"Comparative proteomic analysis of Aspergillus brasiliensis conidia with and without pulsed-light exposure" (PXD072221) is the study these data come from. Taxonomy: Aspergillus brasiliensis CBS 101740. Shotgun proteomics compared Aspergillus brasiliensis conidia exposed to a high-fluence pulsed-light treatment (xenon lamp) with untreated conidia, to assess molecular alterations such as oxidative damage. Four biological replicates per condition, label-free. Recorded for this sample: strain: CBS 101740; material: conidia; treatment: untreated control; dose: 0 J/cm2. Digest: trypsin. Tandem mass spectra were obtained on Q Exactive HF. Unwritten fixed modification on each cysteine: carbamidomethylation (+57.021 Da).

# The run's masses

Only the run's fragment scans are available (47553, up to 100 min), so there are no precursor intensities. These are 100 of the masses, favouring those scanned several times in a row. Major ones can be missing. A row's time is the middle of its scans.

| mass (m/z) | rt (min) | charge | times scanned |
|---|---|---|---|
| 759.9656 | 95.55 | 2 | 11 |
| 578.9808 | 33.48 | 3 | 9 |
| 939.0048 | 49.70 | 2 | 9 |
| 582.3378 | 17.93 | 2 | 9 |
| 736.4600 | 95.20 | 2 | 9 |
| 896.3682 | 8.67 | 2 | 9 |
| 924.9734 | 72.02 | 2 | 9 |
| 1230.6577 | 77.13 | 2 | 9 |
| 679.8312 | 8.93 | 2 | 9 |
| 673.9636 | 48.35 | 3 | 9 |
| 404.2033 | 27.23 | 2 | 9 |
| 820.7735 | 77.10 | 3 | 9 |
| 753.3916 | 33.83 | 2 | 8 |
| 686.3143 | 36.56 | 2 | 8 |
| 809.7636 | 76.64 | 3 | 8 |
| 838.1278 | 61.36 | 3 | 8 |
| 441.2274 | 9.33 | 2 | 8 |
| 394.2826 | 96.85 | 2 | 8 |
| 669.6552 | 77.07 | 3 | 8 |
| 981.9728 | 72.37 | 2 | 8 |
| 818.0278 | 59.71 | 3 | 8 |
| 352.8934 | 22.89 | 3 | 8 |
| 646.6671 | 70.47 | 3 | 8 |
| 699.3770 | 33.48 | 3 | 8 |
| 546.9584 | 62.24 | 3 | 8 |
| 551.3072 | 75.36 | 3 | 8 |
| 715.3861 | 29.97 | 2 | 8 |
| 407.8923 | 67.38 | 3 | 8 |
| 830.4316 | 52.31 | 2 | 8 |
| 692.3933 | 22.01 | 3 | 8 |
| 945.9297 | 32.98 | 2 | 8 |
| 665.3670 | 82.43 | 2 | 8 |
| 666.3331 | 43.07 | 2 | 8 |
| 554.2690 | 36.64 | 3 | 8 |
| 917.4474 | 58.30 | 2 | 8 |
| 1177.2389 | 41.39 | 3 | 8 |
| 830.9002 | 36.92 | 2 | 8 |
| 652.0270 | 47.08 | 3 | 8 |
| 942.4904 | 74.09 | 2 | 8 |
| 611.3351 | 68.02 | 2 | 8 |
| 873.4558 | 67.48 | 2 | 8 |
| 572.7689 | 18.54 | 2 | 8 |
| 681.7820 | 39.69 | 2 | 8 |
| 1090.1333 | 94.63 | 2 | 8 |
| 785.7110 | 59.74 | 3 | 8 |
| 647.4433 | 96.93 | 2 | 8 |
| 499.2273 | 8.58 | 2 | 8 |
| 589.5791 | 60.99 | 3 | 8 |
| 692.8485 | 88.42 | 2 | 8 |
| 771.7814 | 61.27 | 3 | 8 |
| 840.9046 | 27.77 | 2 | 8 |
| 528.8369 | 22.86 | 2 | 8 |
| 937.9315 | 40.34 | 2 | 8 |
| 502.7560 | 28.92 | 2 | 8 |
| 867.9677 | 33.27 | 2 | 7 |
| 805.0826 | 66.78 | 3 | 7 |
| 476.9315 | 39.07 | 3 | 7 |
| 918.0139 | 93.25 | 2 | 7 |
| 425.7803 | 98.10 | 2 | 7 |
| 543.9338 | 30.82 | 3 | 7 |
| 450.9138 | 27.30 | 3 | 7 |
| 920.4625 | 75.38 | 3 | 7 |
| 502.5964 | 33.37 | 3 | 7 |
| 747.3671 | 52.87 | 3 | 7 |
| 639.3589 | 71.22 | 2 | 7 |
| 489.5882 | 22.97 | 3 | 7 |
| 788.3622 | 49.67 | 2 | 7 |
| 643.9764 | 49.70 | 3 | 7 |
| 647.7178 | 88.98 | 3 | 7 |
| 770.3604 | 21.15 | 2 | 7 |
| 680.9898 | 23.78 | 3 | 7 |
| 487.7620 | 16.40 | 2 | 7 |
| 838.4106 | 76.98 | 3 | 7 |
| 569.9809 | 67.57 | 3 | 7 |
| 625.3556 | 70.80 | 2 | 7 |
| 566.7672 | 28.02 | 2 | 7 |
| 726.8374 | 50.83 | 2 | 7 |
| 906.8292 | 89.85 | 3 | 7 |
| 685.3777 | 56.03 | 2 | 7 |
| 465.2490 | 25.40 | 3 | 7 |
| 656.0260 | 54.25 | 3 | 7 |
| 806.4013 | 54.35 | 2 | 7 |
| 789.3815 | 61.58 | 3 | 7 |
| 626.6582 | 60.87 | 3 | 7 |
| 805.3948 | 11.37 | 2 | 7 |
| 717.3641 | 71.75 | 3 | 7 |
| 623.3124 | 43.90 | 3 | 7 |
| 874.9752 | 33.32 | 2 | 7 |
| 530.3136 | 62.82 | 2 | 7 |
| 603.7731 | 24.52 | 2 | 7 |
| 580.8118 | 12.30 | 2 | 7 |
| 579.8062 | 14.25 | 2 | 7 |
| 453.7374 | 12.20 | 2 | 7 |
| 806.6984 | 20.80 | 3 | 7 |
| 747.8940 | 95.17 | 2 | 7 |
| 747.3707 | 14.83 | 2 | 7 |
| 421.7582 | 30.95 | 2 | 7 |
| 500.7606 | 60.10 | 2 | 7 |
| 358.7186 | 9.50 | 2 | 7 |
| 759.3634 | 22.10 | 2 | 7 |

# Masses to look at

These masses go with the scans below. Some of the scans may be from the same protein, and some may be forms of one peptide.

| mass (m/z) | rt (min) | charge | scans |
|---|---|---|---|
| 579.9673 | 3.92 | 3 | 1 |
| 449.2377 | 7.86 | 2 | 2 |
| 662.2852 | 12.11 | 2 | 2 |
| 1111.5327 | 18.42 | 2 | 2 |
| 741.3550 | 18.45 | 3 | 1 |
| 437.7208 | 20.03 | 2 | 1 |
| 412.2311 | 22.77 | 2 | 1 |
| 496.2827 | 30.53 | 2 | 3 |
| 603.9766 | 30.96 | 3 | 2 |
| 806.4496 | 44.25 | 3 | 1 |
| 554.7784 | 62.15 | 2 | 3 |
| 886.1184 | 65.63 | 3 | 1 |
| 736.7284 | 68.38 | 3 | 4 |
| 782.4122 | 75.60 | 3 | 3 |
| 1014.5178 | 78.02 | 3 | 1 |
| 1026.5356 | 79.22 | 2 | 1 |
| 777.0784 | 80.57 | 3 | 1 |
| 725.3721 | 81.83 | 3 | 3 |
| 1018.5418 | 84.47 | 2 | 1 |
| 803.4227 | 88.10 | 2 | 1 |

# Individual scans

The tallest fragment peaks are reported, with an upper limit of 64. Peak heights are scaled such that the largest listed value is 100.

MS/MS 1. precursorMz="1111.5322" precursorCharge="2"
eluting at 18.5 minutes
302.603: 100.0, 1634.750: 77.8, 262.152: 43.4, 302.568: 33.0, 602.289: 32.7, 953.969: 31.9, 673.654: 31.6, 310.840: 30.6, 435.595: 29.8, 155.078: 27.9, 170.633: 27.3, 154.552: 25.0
Ion assignments: 262.152 y2+ +SR, 602.289 y5+ +PQD, 1634.750 y14+, 953.969 y17++ +GSK
First choice: SLDGSKPAYKEDETVPQDSR
Probability correct: 0.60
From: Glucose-6-phosphate 1-dehydrogenase (ASPBRDRAFT_37954, A0A1L9UVB2), if the peptide is right

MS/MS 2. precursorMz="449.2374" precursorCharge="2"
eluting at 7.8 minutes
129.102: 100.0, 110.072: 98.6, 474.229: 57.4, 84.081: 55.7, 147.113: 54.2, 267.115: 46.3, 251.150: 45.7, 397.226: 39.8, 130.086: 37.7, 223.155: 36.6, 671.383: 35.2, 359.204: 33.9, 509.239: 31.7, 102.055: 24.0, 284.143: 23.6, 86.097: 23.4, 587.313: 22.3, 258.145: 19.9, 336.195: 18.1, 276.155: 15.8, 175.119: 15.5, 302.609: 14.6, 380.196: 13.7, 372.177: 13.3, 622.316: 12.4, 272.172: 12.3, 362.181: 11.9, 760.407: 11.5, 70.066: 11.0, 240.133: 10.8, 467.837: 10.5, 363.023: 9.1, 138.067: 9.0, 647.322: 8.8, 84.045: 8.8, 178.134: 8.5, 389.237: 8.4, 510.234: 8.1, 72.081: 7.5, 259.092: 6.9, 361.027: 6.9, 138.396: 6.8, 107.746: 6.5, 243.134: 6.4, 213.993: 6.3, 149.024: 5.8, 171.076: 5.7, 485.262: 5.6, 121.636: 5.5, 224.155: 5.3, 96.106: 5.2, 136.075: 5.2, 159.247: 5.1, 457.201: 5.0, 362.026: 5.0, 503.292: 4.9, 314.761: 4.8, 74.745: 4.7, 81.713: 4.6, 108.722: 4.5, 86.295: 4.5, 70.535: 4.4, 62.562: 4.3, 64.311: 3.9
Ion assignments: 147.113 y1+ +K, 276.155 y2+ +E, 389.237 y3+ +I, 647.322 y5+ +EE, 760.407 y6+ +L, 251.150 b2+ +HL, 380.196 b3+ +E, 509.239 b4+ +E, 622.316 b5+ +I, 129.102 y1-H2O+, 130.086 y1-NH3+, 258.145 y2-H2O+, 362.181 b3-H2O+, 223.155 a2+, 372.177 int. LEE, 485.262 int. LEEI, 84.045 immonium E-H2O, 84.081 immonium K-NH3, 86.097 immonium L/I, 102.055 immonium E, 110.072 immonium H
First choice: HLEEIEK
Probability correct: 0.99
From: Glucose-6-phosphate 1-dehydrogenase (ASPBRDRAFT_37954, A0A1L9UVB2)

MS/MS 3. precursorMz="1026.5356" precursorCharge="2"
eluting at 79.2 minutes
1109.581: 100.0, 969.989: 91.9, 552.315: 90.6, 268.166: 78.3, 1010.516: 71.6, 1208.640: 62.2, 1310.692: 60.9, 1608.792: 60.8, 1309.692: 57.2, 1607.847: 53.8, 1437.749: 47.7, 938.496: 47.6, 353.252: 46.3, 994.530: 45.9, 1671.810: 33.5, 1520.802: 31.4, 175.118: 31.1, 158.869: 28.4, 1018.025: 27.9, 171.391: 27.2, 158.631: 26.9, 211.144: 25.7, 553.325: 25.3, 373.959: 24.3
Ion assignments: 175.118 y1+ +R, 552.315 y4+ +LTY, 1010.516 y8+, 1109.581 y9+ +V, 1208.640 y10+ +V, 1309.692 y11+ +T, 1437.749 y12+ +Q, 1671.810 y14+ +SM(ox), 969.989 y17++ +PGL, 211.144 b2+ +LP, 268.166 b3+ +G, 994.530 precursor-CH4SO++, 1018.025 precursor-NH3++, 1310.692 y11+ M+1
First choice: LPGLSM(ox)QTVVTELDLTYR
Probability correct: 0.99
From: Glucose-6-phosphate 1-dehydrogenase (ASPBRDRAFT_37954, A0A1L9UVB2)

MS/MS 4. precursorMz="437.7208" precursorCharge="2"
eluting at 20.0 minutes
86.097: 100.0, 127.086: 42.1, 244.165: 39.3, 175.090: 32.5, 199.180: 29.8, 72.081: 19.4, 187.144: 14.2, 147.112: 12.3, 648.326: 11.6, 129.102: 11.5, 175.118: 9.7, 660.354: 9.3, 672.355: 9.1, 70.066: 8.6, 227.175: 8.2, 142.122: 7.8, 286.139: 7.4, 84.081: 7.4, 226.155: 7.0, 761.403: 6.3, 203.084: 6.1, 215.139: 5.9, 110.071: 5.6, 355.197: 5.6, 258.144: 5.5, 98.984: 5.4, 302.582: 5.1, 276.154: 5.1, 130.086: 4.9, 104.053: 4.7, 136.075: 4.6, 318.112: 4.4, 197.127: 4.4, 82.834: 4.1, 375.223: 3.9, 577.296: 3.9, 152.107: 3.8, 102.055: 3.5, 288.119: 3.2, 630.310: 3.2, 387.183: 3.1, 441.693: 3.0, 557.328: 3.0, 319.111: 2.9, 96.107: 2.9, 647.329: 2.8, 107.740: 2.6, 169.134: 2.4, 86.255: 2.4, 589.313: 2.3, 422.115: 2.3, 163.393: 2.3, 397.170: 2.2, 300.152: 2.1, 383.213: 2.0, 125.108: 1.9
Ion assignments: 147.112 y1+ +K, 244.165 y2+ +P, 557.328 y5+ +AIE, 672.355 y6+ +D, 203.084 b2+ +AM, 318.112 b3+ +D, 129.102 y1-H2O+, 130.086 y1-NH3+, 226.155 y2-H2O+, 355.197 y3-H2O+, 175.090 a2+, 300.152 int. DAI, 70.066 immonium P, 84.081 immonium K-NH3, 86.097 immonium L/I, 102.055 immonium E, 104.053 immonium M
First choice: AMDAIEPK
Probability correct: 0.95
From: Glucose-6-phosphate 1-dehydrogenase (ASPBRDRAFT_37954, A0A1L9UVB2)

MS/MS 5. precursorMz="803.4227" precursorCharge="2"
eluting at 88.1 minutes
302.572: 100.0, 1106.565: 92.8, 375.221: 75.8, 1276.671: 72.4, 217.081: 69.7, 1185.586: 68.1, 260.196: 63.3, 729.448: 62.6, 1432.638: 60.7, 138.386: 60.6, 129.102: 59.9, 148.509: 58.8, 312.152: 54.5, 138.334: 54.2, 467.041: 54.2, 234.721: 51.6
Ion assignments: 260.196 y2+ +IK, 375.221 y3+ +D, 729.448 y7+, 1106.565 y10+ +DFD, 1276.671 y12+ +GL, 217.081 b2+ +DT, 129.102 y1-H2O+, 312.152 b3-H2O+
First choice: DTIGLDFDGLLADIK
Probability correct: 0.90
From: Aspartate aminotransferase (ASPBRDRAFT_75586, A0A1L9UGV4)

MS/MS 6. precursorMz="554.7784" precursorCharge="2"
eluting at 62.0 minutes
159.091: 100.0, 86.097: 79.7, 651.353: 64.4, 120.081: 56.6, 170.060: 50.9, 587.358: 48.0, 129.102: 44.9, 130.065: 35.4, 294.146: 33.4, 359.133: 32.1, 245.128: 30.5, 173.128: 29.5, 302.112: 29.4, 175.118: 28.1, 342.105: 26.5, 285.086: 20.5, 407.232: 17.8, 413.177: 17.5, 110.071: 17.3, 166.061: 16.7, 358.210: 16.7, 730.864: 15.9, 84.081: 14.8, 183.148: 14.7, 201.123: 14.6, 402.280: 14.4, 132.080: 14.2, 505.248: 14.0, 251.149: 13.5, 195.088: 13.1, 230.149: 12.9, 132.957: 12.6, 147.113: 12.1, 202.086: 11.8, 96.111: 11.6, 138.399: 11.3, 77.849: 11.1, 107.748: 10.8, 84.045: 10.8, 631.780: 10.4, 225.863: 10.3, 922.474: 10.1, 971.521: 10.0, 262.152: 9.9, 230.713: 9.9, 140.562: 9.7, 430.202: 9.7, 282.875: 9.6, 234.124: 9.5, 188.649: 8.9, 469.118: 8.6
Ion assignments: 147.113 y1+ +K, 294.146 y2+ +M(ox), 407.232 y3+ +I, 651.353 y5+ +PF, 922.474 y8+ +DGV, 302.112 b2+ +WD, 359.133 b3+ +G, 129.102 y1-H2O+, 230.149 y2-CH4SO+, 587.358 y5-CH4SO+, 358.210 int. PFI, 505.248 int. PFIM(ox), 84.081 immonium K-NH3, 86.097 immonium L/I, 120.081 immonium F, 159.091 immonium W
First choice: WDGVPFIM(ox)K
Probability correct: 0.99
From: Glucose-6-phosphate 1-dehydrogenase (ASPBRDRAFT_37954, A0A1L9UVB2)

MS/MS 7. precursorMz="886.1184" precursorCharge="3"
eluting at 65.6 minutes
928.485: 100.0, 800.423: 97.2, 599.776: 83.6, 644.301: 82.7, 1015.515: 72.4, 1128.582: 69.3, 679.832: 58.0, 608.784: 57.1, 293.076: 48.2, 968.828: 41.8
Ion assignments: 800.423 y7+, 928.485 y9+ +GA, 1015.515 y10+ +S, 1128.582 y11+ +L, 608.784 b12++, 644.301 b13++ +A, 679.832 b14++ +A, 599.776 b12-H2O++
First choice: RVM(ox)DGSEPGATVAAAVLSGAPTDLQAR
Probability correct: 0.90
From: NADH dehydrogenase [ubiquinone] iron-sulfur protein 4, mitochondrial (ASPBRDRAFT_142703, A0A1L9V2U0)

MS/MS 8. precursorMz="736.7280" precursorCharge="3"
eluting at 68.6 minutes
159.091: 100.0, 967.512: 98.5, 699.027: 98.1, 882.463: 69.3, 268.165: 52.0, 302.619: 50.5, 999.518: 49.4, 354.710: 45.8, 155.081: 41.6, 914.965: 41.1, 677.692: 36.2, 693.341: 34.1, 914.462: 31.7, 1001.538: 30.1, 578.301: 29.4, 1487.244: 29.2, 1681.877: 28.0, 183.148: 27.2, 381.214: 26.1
Ion assignments: 354.710 y5++, 914.462 y15++, 999.518 y17++ +GL, 268.165 b3+ +LPG, 578.301 y4-NH3+, 882.463 y15-CH4SO++, 183.148 a2+, 914.965 y15++ M+1
First choice: LPGLSM(ox)QTVVTELDLTYRR
Probability correct: 0.60
From: Glucose-6-phosphate 1-dehydrogenase (ASPBRDRAFT_37954, A0A1L9UVB2), if the peptide is right

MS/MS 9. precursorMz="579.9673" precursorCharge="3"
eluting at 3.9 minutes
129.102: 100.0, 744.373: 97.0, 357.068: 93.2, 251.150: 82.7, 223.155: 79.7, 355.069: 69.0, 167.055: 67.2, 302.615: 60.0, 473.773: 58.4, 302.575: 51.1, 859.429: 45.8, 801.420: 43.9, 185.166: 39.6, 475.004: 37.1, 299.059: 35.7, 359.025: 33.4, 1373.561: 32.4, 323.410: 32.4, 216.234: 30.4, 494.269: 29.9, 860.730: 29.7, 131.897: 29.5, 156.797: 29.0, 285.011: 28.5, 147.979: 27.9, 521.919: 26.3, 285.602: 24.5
Ion assignments: 859.429 y7+, 494.269 y8++ +K, 744.373 y12++, 251.150 b2+ +HL, 223.155 a2+
First choice: HLEEIEKGQKEQNR
Probability correct: 0.60
From: Glucose-6-phosphate 1-dehydrogenase (ASPBRDRAFT_37954, A0A1L9UVB2), if the peptide is right

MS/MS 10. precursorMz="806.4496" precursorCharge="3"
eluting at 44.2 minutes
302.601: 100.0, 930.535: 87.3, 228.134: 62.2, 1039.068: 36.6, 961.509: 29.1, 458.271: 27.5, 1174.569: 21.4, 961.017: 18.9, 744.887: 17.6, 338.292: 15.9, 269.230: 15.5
Ion assignments: 458.271 y4+, 930.535 y8+, 961.017 y17++, 1039.068 y19++ +GV, 228.134 b2+ +IN, 1174.569 b11+
First choice: INLGVGAYRDDKGKPYVLPSVR
Probability correct: 0.90
From: Aspartate aminotransferase (ASPBRDRAFT_75586, A0A1L9UGV4)

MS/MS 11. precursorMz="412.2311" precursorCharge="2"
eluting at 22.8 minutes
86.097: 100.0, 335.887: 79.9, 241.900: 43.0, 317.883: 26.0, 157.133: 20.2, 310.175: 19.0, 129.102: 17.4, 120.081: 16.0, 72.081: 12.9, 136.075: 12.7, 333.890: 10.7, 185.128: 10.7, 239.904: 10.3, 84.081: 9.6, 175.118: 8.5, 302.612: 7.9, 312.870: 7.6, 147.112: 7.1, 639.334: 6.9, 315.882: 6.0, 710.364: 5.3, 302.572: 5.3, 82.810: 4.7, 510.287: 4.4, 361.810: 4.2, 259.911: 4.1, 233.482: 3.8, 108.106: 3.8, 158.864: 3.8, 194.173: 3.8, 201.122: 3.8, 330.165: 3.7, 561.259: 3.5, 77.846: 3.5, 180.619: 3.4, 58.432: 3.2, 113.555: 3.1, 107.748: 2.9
Ion assignments: 147.112 y1+ +K, 310.175 y2+ +Y, 510.287 y4+ +SI, 639.334 y5+ +E, 710.364 y6+ +A, 185.128 b2+ +LA, 129.102 y1-H2O+, 157.133 a2+, 330.165 int. ESI, 84.081 immonium K-NH3, 86.097 immonium L/I, 136.075 immonium Y
First choice: LAESIYK
Probability correct: 0.98
From: Aspartate aminotransferase (ASPBRDRAFT_75586, A0A1L9UGV4)

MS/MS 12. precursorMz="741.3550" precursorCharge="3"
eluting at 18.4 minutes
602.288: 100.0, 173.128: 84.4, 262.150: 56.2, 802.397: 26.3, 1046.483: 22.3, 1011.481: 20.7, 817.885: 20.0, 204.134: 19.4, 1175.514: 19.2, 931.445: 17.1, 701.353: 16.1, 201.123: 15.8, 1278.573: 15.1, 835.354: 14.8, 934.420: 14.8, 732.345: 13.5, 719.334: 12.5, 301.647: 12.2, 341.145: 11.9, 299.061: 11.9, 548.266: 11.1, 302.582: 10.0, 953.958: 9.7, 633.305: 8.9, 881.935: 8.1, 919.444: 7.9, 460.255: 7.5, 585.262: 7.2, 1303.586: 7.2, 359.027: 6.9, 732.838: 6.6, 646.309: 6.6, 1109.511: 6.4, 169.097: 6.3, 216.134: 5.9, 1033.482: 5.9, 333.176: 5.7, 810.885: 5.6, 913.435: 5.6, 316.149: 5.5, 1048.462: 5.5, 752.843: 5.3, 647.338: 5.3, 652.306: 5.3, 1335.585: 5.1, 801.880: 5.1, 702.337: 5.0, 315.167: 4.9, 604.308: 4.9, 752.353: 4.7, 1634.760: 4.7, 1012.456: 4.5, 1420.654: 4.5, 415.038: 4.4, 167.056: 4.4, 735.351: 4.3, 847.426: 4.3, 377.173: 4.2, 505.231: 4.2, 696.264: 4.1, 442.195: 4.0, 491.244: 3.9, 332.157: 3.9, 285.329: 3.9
Ion assignments: 262.150 y2+ +SR, 377.173 y3+ +D, 505.231 y4+ +Q, 602.288 y5+ +P, 301.647 y5++, 701.353 y6+ +V, 802.397 y7+ +T, 931.445 y8+ +E, 1046.483 y9+ +D, 1175.514 y10+ +E, 652.306 y11++ +K, 1634.760 y14+ +PAY, 817.885 y14++, 881.935 y15++ +K, 953.958 y17++ +GS, 1011.481 y18++ +D, 201.123 b2+ +SL, 316.149 b3+ +D, 919.444 b9+, 646.309 b12++ +KED, 1420.654 b13+ +E, 810.885 b15++ +TV, 585.262 y5-NH3+, 913.435 y8-H2O+, 442.195 b5-H2O+, 752.353 b14-H2O++, 752.843 b14-NH3++, 801.880 b15-H2O++, 173.128 a2+, 735.351 precursor-H2O+++, 169.097 int. PA, 216.134 int. SK, 332.157 int. PAY, 341.145 int. PQD, 460.255 int. KPAY
First choice: SLDGSKPAYKEDETVPQDSR
Probability correct: 0.99
From: Glucose-6-phosphate 1-dehydrogenase (ASPBRDRAFT_37954, A0A1L9UVB2)

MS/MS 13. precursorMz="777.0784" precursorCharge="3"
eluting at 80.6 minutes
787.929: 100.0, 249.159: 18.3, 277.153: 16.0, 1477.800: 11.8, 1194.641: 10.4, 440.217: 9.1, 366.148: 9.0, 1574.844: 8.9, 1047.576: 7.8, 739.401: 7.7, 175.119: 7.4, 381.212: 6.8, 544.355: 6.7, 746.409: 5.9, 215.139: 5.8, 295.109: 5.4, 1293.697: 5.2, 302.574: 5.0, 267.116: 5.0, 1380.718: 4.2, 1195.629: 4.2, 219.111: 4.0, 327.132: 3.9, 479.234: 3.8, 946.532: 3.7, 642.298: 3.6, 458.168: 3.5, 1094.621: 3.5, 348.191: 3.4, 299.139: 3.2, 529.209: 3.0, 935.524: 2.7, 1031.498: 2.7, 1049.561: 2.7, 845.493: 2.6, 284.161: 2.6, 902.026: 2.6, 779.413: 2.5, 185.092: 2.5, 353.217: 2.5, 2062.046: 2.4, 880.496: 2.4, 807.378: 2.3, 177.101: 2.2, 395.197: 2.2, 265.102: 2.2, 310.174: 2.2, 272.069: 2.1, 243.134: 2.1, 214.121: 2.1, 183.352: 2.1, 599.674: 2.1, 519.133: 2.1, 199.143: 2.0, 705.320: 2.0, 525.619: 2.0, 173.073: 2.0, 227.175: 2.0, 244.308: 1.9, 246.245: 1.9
Ion assignments: 175.119 y1+ +R, 544.355 y4+ +QLK, 746.409 y6+ +SD, 845.493 y7+ +V, 946.532 y8+ +T, 1047.576 y9+ +T, 1194.641 y10+ +F, 1293.697 y11+ +V, 1477.800 y13+ +PS, 739.401 y13++, 1574.844 y14+ +P, 787.929 y14++, 277.153 b2+ +IY, 440.217 b3+ +Y, 642.298 b5+ +MA, 779.413 y14-NH3++, 249.159 a2+, 185.092 int. PS, 267.116 int. YM-CO, 284.161 int. PSV, 295.109 int. YM, 299.139 int. YY-CO, 327.132 int. YY, 348.191 int. VFT, 366.148 int. YMA, 381.212 int. PPSV, 479.234 int. YMAL, 529.209 int. YYMA
First choice: IYYMALPPSVFTTVSDQLKR
Probability correct: 0.99
From: Glucose-6-phosphate 1-dehydrogenase (ASPBRDRAFT_37954, A0A1L9UVB2)

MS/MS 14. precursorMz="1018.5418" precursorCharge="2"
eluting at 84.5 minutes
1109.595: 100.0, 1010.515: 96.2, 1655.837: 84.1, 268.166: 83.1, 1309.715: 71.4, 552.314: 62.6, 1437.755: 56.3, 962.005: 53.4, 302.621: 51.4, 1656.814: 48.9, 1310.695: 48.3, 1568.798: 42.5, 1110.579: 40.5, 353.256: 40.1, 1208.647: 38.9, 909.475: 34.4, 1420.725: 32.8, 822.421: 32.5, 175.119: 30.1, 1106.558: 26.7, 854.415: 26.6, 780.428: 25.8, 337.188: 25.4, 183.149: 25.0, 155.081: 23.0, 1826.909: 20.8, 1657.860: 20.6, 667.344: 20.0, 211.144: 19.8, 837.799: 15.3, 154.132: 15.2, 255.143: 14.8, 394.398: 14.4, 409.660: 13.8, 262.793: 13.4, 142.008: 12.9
Relative to scan 3, this peptide measures about 15.99 Da lighter. The peaks in common include scan 3's b3+, y1+, y4+, y8+, y9+, y10+, y11+ and y12+. Shifted by that mass, divided by the ion's charge: scan 3's y14+ to 1655.837, y17++ to 962.005.
Ion assignments: 175.119 y1+ +R, 552.314 y4+ +LTY, 667.344 y5+ +D, 780.428 y6+ +L, 909.475 y7+ +E, 1010.515 y8+ +T, 1109.595 y9+ +V, 1208.647 y10+ +V, 1309.715 y11+ +T, 1437.755 y12+ +Q, 1568.798 y13+ +M, 1655.837 y14+ +S, 962.005 y17++ +PGL, 211.144 b2+ +LP, 268.166 b3+ +G, 1420.725 y12-NH3+, 1110.579 b11-NH3+, 183.149 a2+, 155.081 int. PG
First choice: LPGLSMQTVVTELDLTYR
Probability correct: 0.99
From: Glucose-6-phosphate 1-dehydrogenase (ASPBRDRAFT_37954, A0A1L9UVB2)

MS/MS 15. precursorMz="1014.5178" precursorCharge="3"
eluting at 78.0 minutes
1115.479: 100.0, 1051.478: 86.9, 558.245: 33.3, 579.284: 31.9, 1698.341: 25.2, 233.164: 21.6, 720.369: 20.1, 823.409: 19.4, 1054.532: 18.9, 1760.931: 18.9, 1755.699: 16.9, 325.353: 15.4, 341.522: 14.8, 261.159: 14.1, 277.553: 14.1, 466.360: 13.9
Ion assignments: 579.284 y5+, 1115.479 y9+, 558.245 y9++, 261.159 b2+ +IF, 1051.478 y9-CH4SO+, 233.164 a2+
First choice: IFTPLLHYLDDNKEIIPM(ox)EYPYGSR at M+1
Probability correct: 0.55
From: Glucose-6-phosphate 1-dehydrogenase (ASPBRDRAFT_37954, A0A1L9UVB2), if the peptide is right

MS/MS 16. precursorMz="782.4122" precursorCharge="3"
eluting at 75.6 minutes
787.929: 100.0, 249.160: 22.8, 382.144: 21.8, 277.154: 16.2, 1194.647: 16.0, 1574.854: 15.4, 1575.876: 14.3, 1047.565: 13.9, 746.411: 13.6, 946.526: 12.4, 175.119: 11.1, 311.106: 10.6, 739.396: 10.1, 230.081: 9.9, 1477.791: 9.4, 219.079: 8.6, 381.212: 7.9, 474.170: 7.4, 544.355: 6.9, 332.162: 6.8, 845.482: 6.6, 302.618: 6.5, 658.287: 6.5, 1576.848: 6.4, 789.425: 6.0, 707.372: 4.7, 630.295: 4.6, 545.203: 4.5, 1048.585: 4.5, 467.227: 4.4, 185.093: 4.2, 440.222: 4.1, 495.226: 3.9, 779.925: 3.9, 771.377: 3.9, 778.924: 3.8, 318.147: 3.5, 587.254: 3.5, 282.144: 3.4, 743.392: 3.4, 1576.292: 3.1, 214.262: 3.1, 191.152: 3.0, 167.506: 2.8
Against scan 13, the neutral mass is about 16.00 Da heavier. Recurring here: that scan's y7+, y8+, y9+, y10+, y13+, y13++, y14+ and y14++. Shifted by that mass: that scan's b5+ to 658.287.
Ion assignments: 175.119 y1+ +R, 544.355 y4+ +QLK, 746.411 y6+ +SD, 845.482 y7+ +V, 946.526 y8+ +T, 1047.565 y9+ +T, 1194.647 y10+ +F, 1477.791 y13+ +PSV, 739.396 y13++, 1574.854 y14+ +P, 787.929 y14++, 277.154 b2+ +IY, 440.222 b3+ +Y, 587.254 b4+ +M(ox), 658.287 b5+ +A, 771.377 b6+ +L, 778.924 y14-H2O++, 707.372 b6-CH4SO+, 249.160 a2+, 630.295 a5+, 185.093 int. PS, 219.079 int. M(ox)A, 282.144 int. PPS, 311.106 int. YM(ox), 332.162 int. M(ox)AL, 381.212 int. PPSV, 382.144 int. YM(ox)A, 474.170 int. YYM(ox), 495.226 int. YM(ox)AL, 545.203 int. YYM(ox)A
First choice: IYYM(ox)ALPPSVFTTVSDQLKR
Probability correct: 0.99
From: Glucose-6-phosphate 1-dehydrogenase (ASPBRDRAFT_37954, A0A1L9UVB2)

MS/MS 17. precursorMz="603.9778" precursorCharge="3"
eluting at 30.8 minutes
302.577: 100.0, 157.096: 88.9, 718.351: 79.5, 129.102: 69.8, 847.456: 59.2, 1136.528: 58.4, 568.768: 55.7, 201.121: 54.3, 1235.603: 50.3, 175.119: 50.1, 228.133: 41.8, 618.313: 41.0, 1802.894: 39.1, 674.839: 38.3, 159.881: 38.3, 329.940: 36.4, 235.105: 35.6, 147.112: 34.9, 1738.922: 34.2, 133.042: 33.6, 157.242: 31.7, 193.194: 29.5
Ion assignments: 175.119 y1+ +R, 847.456 y7+, 1136.528 y9+ +CE, 568.768 y9++, 1235.603 y10+ +V, 618.313 y10++, 674.839 y11++ +L, 718.351 y12++ +S, 157.096 b2+ +VG, 228.133 b3+ +A, 129.102 a2+, 201.121 int. SL, 235.105 int. FS, 133.042 immonium C(cam)
First choice: VGAFSLVCESAEEKKR
Probability correct: 0.99
From: Aspartate aminotransferase (ASPBRDRAFT_75586, A0A1L9UGV4)

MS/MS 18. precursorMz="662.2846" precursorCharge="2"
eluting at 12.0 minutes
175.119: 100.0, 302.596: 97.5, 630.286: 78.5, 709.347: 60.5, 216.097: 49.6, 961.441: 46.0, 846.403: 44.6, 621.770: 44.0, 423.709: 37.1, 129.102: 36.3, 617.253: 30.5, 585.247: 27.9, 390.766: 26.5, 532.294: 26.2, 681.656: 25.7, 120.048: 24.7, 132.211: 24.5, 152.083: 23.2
Ion assignments: 175.119 y1+ +R, 709.347 y5+, 846.403 y6+ +H, 423.709 y6++, 961.441 y7+ +D, 216.097 b2+ +TN, 630.286 precursor-CH4SO++
First choice: TNM(ox)DHEEYLR
Probability correct: 0.99
From: Glucose-6-phosphate 1-dehydrogenase (ASPBRDRAFT_37954, A0A1L9UVB2)

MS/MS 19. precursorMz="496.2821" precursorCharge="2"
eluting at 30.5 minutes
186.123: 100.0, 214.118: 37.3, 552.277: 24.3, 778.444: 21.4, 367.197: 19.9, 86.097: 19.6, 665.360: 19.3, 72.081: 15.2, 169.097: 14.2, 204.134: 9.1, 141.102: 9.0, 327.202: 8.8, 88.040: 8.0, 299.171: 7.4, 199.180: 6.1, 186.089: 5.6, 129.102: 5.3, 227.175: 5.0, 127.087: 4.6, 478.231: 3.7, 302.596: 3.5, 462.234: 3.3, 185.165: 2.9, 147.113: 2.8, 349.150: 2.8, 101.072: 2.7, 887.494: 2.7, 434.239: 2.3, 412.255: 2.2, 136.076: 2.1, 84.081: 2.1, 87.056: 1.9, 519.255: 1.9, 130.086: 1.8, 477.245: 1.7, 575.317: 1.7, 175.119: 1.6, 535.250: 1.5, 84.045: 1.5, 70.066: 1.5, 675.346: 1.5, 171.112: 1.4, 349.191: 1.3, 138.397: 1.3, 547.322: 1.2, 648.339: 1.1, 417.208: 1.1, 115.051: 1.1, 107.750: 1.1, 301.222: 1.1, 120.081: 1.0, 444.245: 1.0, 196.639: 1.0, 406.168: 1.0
Ion assignments: 147.113 y1+ +K, 204.134 y2+ +G, 367.197 y3+ +Y, 552.277 y5+ +GQ, 665.360 y6+ +I, 778.444 y7+ +I, 214.118 b2+ +NV, 327.202 b3+ +I, 129.102 y1-H2O+, 130.086 y1-NH3+, 477.245 y4-H2O+, 478.231 y4-NH3+, 535.250 y5-NH3+, 648.339 y6-NH3+, 87.056 a1+, 186.123 a2+, 171.112 int. IG, 186.089 int. GQ, 199.180 int. II-CO, 227.175 int. II, 299.171 int. IGQ, 349.150 int. GQY, 406.168 int. GQYG, 412.255 int. IIGQ, 462.234 int. IGQY, 72.081 immonium V, 84.045 immonium Q-NH3, 84.081 immonium K-NH3, 86.097 immonium L/I, 101.072 immonium Q, 136.076 immonium Y
First choice: NVIIGQYGK
Probability correct: 0.99
From: Glucose-6-phosphate 1-dehydrogenase (ASPBRDRAFT_37954, A0A1L9UVB2)

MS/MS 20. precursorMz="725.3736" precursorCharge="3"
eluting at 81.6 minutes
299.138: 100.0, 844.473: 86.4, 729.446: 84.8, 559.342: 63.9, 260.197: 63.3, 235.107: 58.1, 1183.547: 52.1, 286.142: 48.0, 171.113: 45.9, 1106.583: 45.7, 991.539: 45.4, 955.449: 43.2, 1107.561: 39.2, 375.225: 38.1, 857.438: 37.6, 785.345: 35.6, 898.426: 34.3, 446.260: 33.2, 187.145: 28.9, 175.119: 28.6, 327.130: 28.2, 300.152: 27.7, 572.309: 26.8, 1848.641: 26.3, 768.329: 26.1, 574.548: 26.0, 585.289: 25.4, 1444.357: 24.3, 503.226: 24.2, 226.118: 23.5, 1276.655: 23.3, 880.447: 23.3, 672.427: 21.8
Against scan 5, the neutral mass is about 568.27 Da heavier. Recurring here: scan 5's y2+, y3+ and y7+. Moved by the same mass: that scan's b2+ to 785.345 (b6+ here).
Ion assignments: 260.197 y2+ +IK, 375.225 y3+ +D, 446.260 y4+ +A, 559.342 y5+ +L, 672.427 y6+ +L, 729.446 y7+ +G, 844.473 y8+ +D, 991.539 y9+ +F, 327.130 b2+ +YY, 785.345 b6+, 898.426 b7+ +I, 955.449 b8+ +G, 1183.547 b10+ +LD, 299.138 a2+, 171.113 int. IG, 300.152 int. LAD
First choice: YYNKDTIGLDFDGLLADIK
Probability correct: 0.99
From: Aspartate aminotransferase (ASPBRDRAFT_75586, A0A1L9UGV4)

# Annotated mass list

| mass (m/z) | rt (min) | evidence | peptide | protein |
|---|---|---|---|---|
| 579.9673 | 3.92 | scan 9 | HLEEIEKGQKEQNR (uncertain) | Glucose-6-phosphate 1-dehydrogenase (A0A1L9UVB2), if the peptide is right |
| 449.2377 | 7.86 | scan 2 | HLEEIEK | Glucose-6-phosphate 1-dehydrogenase (A0A1L9UVB2) |
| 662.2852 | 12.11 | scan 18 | TNM(ox)DHEEYLR | Glucose-6-phosphate 1-dehydrogenase (A0A1L9UVB2) |
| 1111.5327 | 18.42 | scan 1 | SLDGSKPAYKEDETVPQDSR (uncertain) | Glucose-6-phosphate 1-dehydrogenase (A0A1L9UVB2), if the peptide is right |
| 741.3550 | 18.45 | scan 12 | SLDGSKPAYKEDETVPQDSR | Glucose-6-phosphate 1-dehydrogenase (A0A1L9UVB2) |
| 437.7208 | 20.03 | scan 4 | AMDAIEPK | Glucose-6-phosphate 1-dehydrogenase (A0A1L9UVB2) |
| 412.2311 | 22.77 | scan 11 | LAESIYK | Aspartate aminotransferase (A0A1L9UGV4) |
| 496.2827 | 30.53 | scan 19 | NVIIGQYGK | Glucose-6-phosphate 1-dehydrogenase (A0A1L9UVB2) |
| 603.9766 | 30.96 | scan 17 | VGAFSLVCESAEEKKR | Aspartate aminotransferase (A0A1L9UGV4) |
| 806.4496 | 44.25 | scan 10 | INLGVGAYRDDKGKPYVLPSVR | Aspartate aminotransferase (A0A1L9UGV4) |
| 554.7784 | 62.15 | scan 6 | WDGVPFIM(ox)K | Glucose-6-phosphate 1-dehydrogenase (A0A1L9UVB2) |
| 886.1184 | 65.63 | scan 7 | RVM(ox)DGSEPGATVAAAVLSGAPTDLQAR | NADH dehydrogenase [ubiquinone] iron-sulfur protein 4, mitochondrial (A0A1L9V2U0) |
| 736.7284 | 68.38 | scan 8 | LPGLSM(ox)QTVVTELDLTYRR (uncertain) | Glucose-6-phosphate 1-dehydrogenase (A0A1L9UVB2), if the peptide is right |
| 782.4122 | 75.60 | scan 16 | IYYM(ox)ALPPSVFTTVSDQLKR | Glucose-6-phosphate 1-dehydrogenase (A0A1L9UVB2) |
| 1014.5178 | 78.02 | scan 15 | IFTPLLHYLDDNKEIIPM(ox)EYPYGSR at M+1 (uncertain) | Glucose-6-phosphate 1-dehydrogenase (A0A1L9UVB2), if the peptide is right |
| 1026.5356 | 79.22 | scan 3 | LPGLSM(ox)QTVVTELDLTYR | Glucose-6-phosphate 1-dehydrogenase (A0A1L9UVB2) |
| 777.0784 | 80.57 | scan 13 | IYYMALPPSVFTTVSDQLKR | Glucose-6-phosphate 1-dehydrogenase (A0A1L9UVB2) |
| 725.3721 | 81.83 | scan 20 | YYNKDTIGLDFDGLLADIK | Aspartate aminotransferase (A0A1L9UGV4) |
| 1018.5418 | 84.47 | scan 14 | LPGLSMQTVVTELDLTYR | Glucose-6-phosphate 1-dehydrogenase (A0A1L9UVB2) |
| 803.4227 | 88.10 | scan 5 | DTIGLDFDGLLADIK | Aspartate aminotransferase (A0A1L9UGV4) |

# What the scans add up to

- Scans 2, 3, 4, 6, 12, 13, 14, 16, 18 and 19: 8 peptides of Glucose-6-phosphate 1-dehydrogenase (ASPBRDRAFT_37954, A0A1L9UVB2). These scans cover residues 48-57, 100-106, 114-133, 271-307, 323-331 and 381-398 of its 494 residues. Scans 1, 8, 9 and 15 may belong here too.
- Scans 5, 10, 11, 17 and 20: 5 peptides of Aspartate aminotransferase (ASPBRDRAFT_75586, A0A1L9UGV4). These scans cover residues 59-80, 180-198, 287-302 and 420-426 of its 429 residues.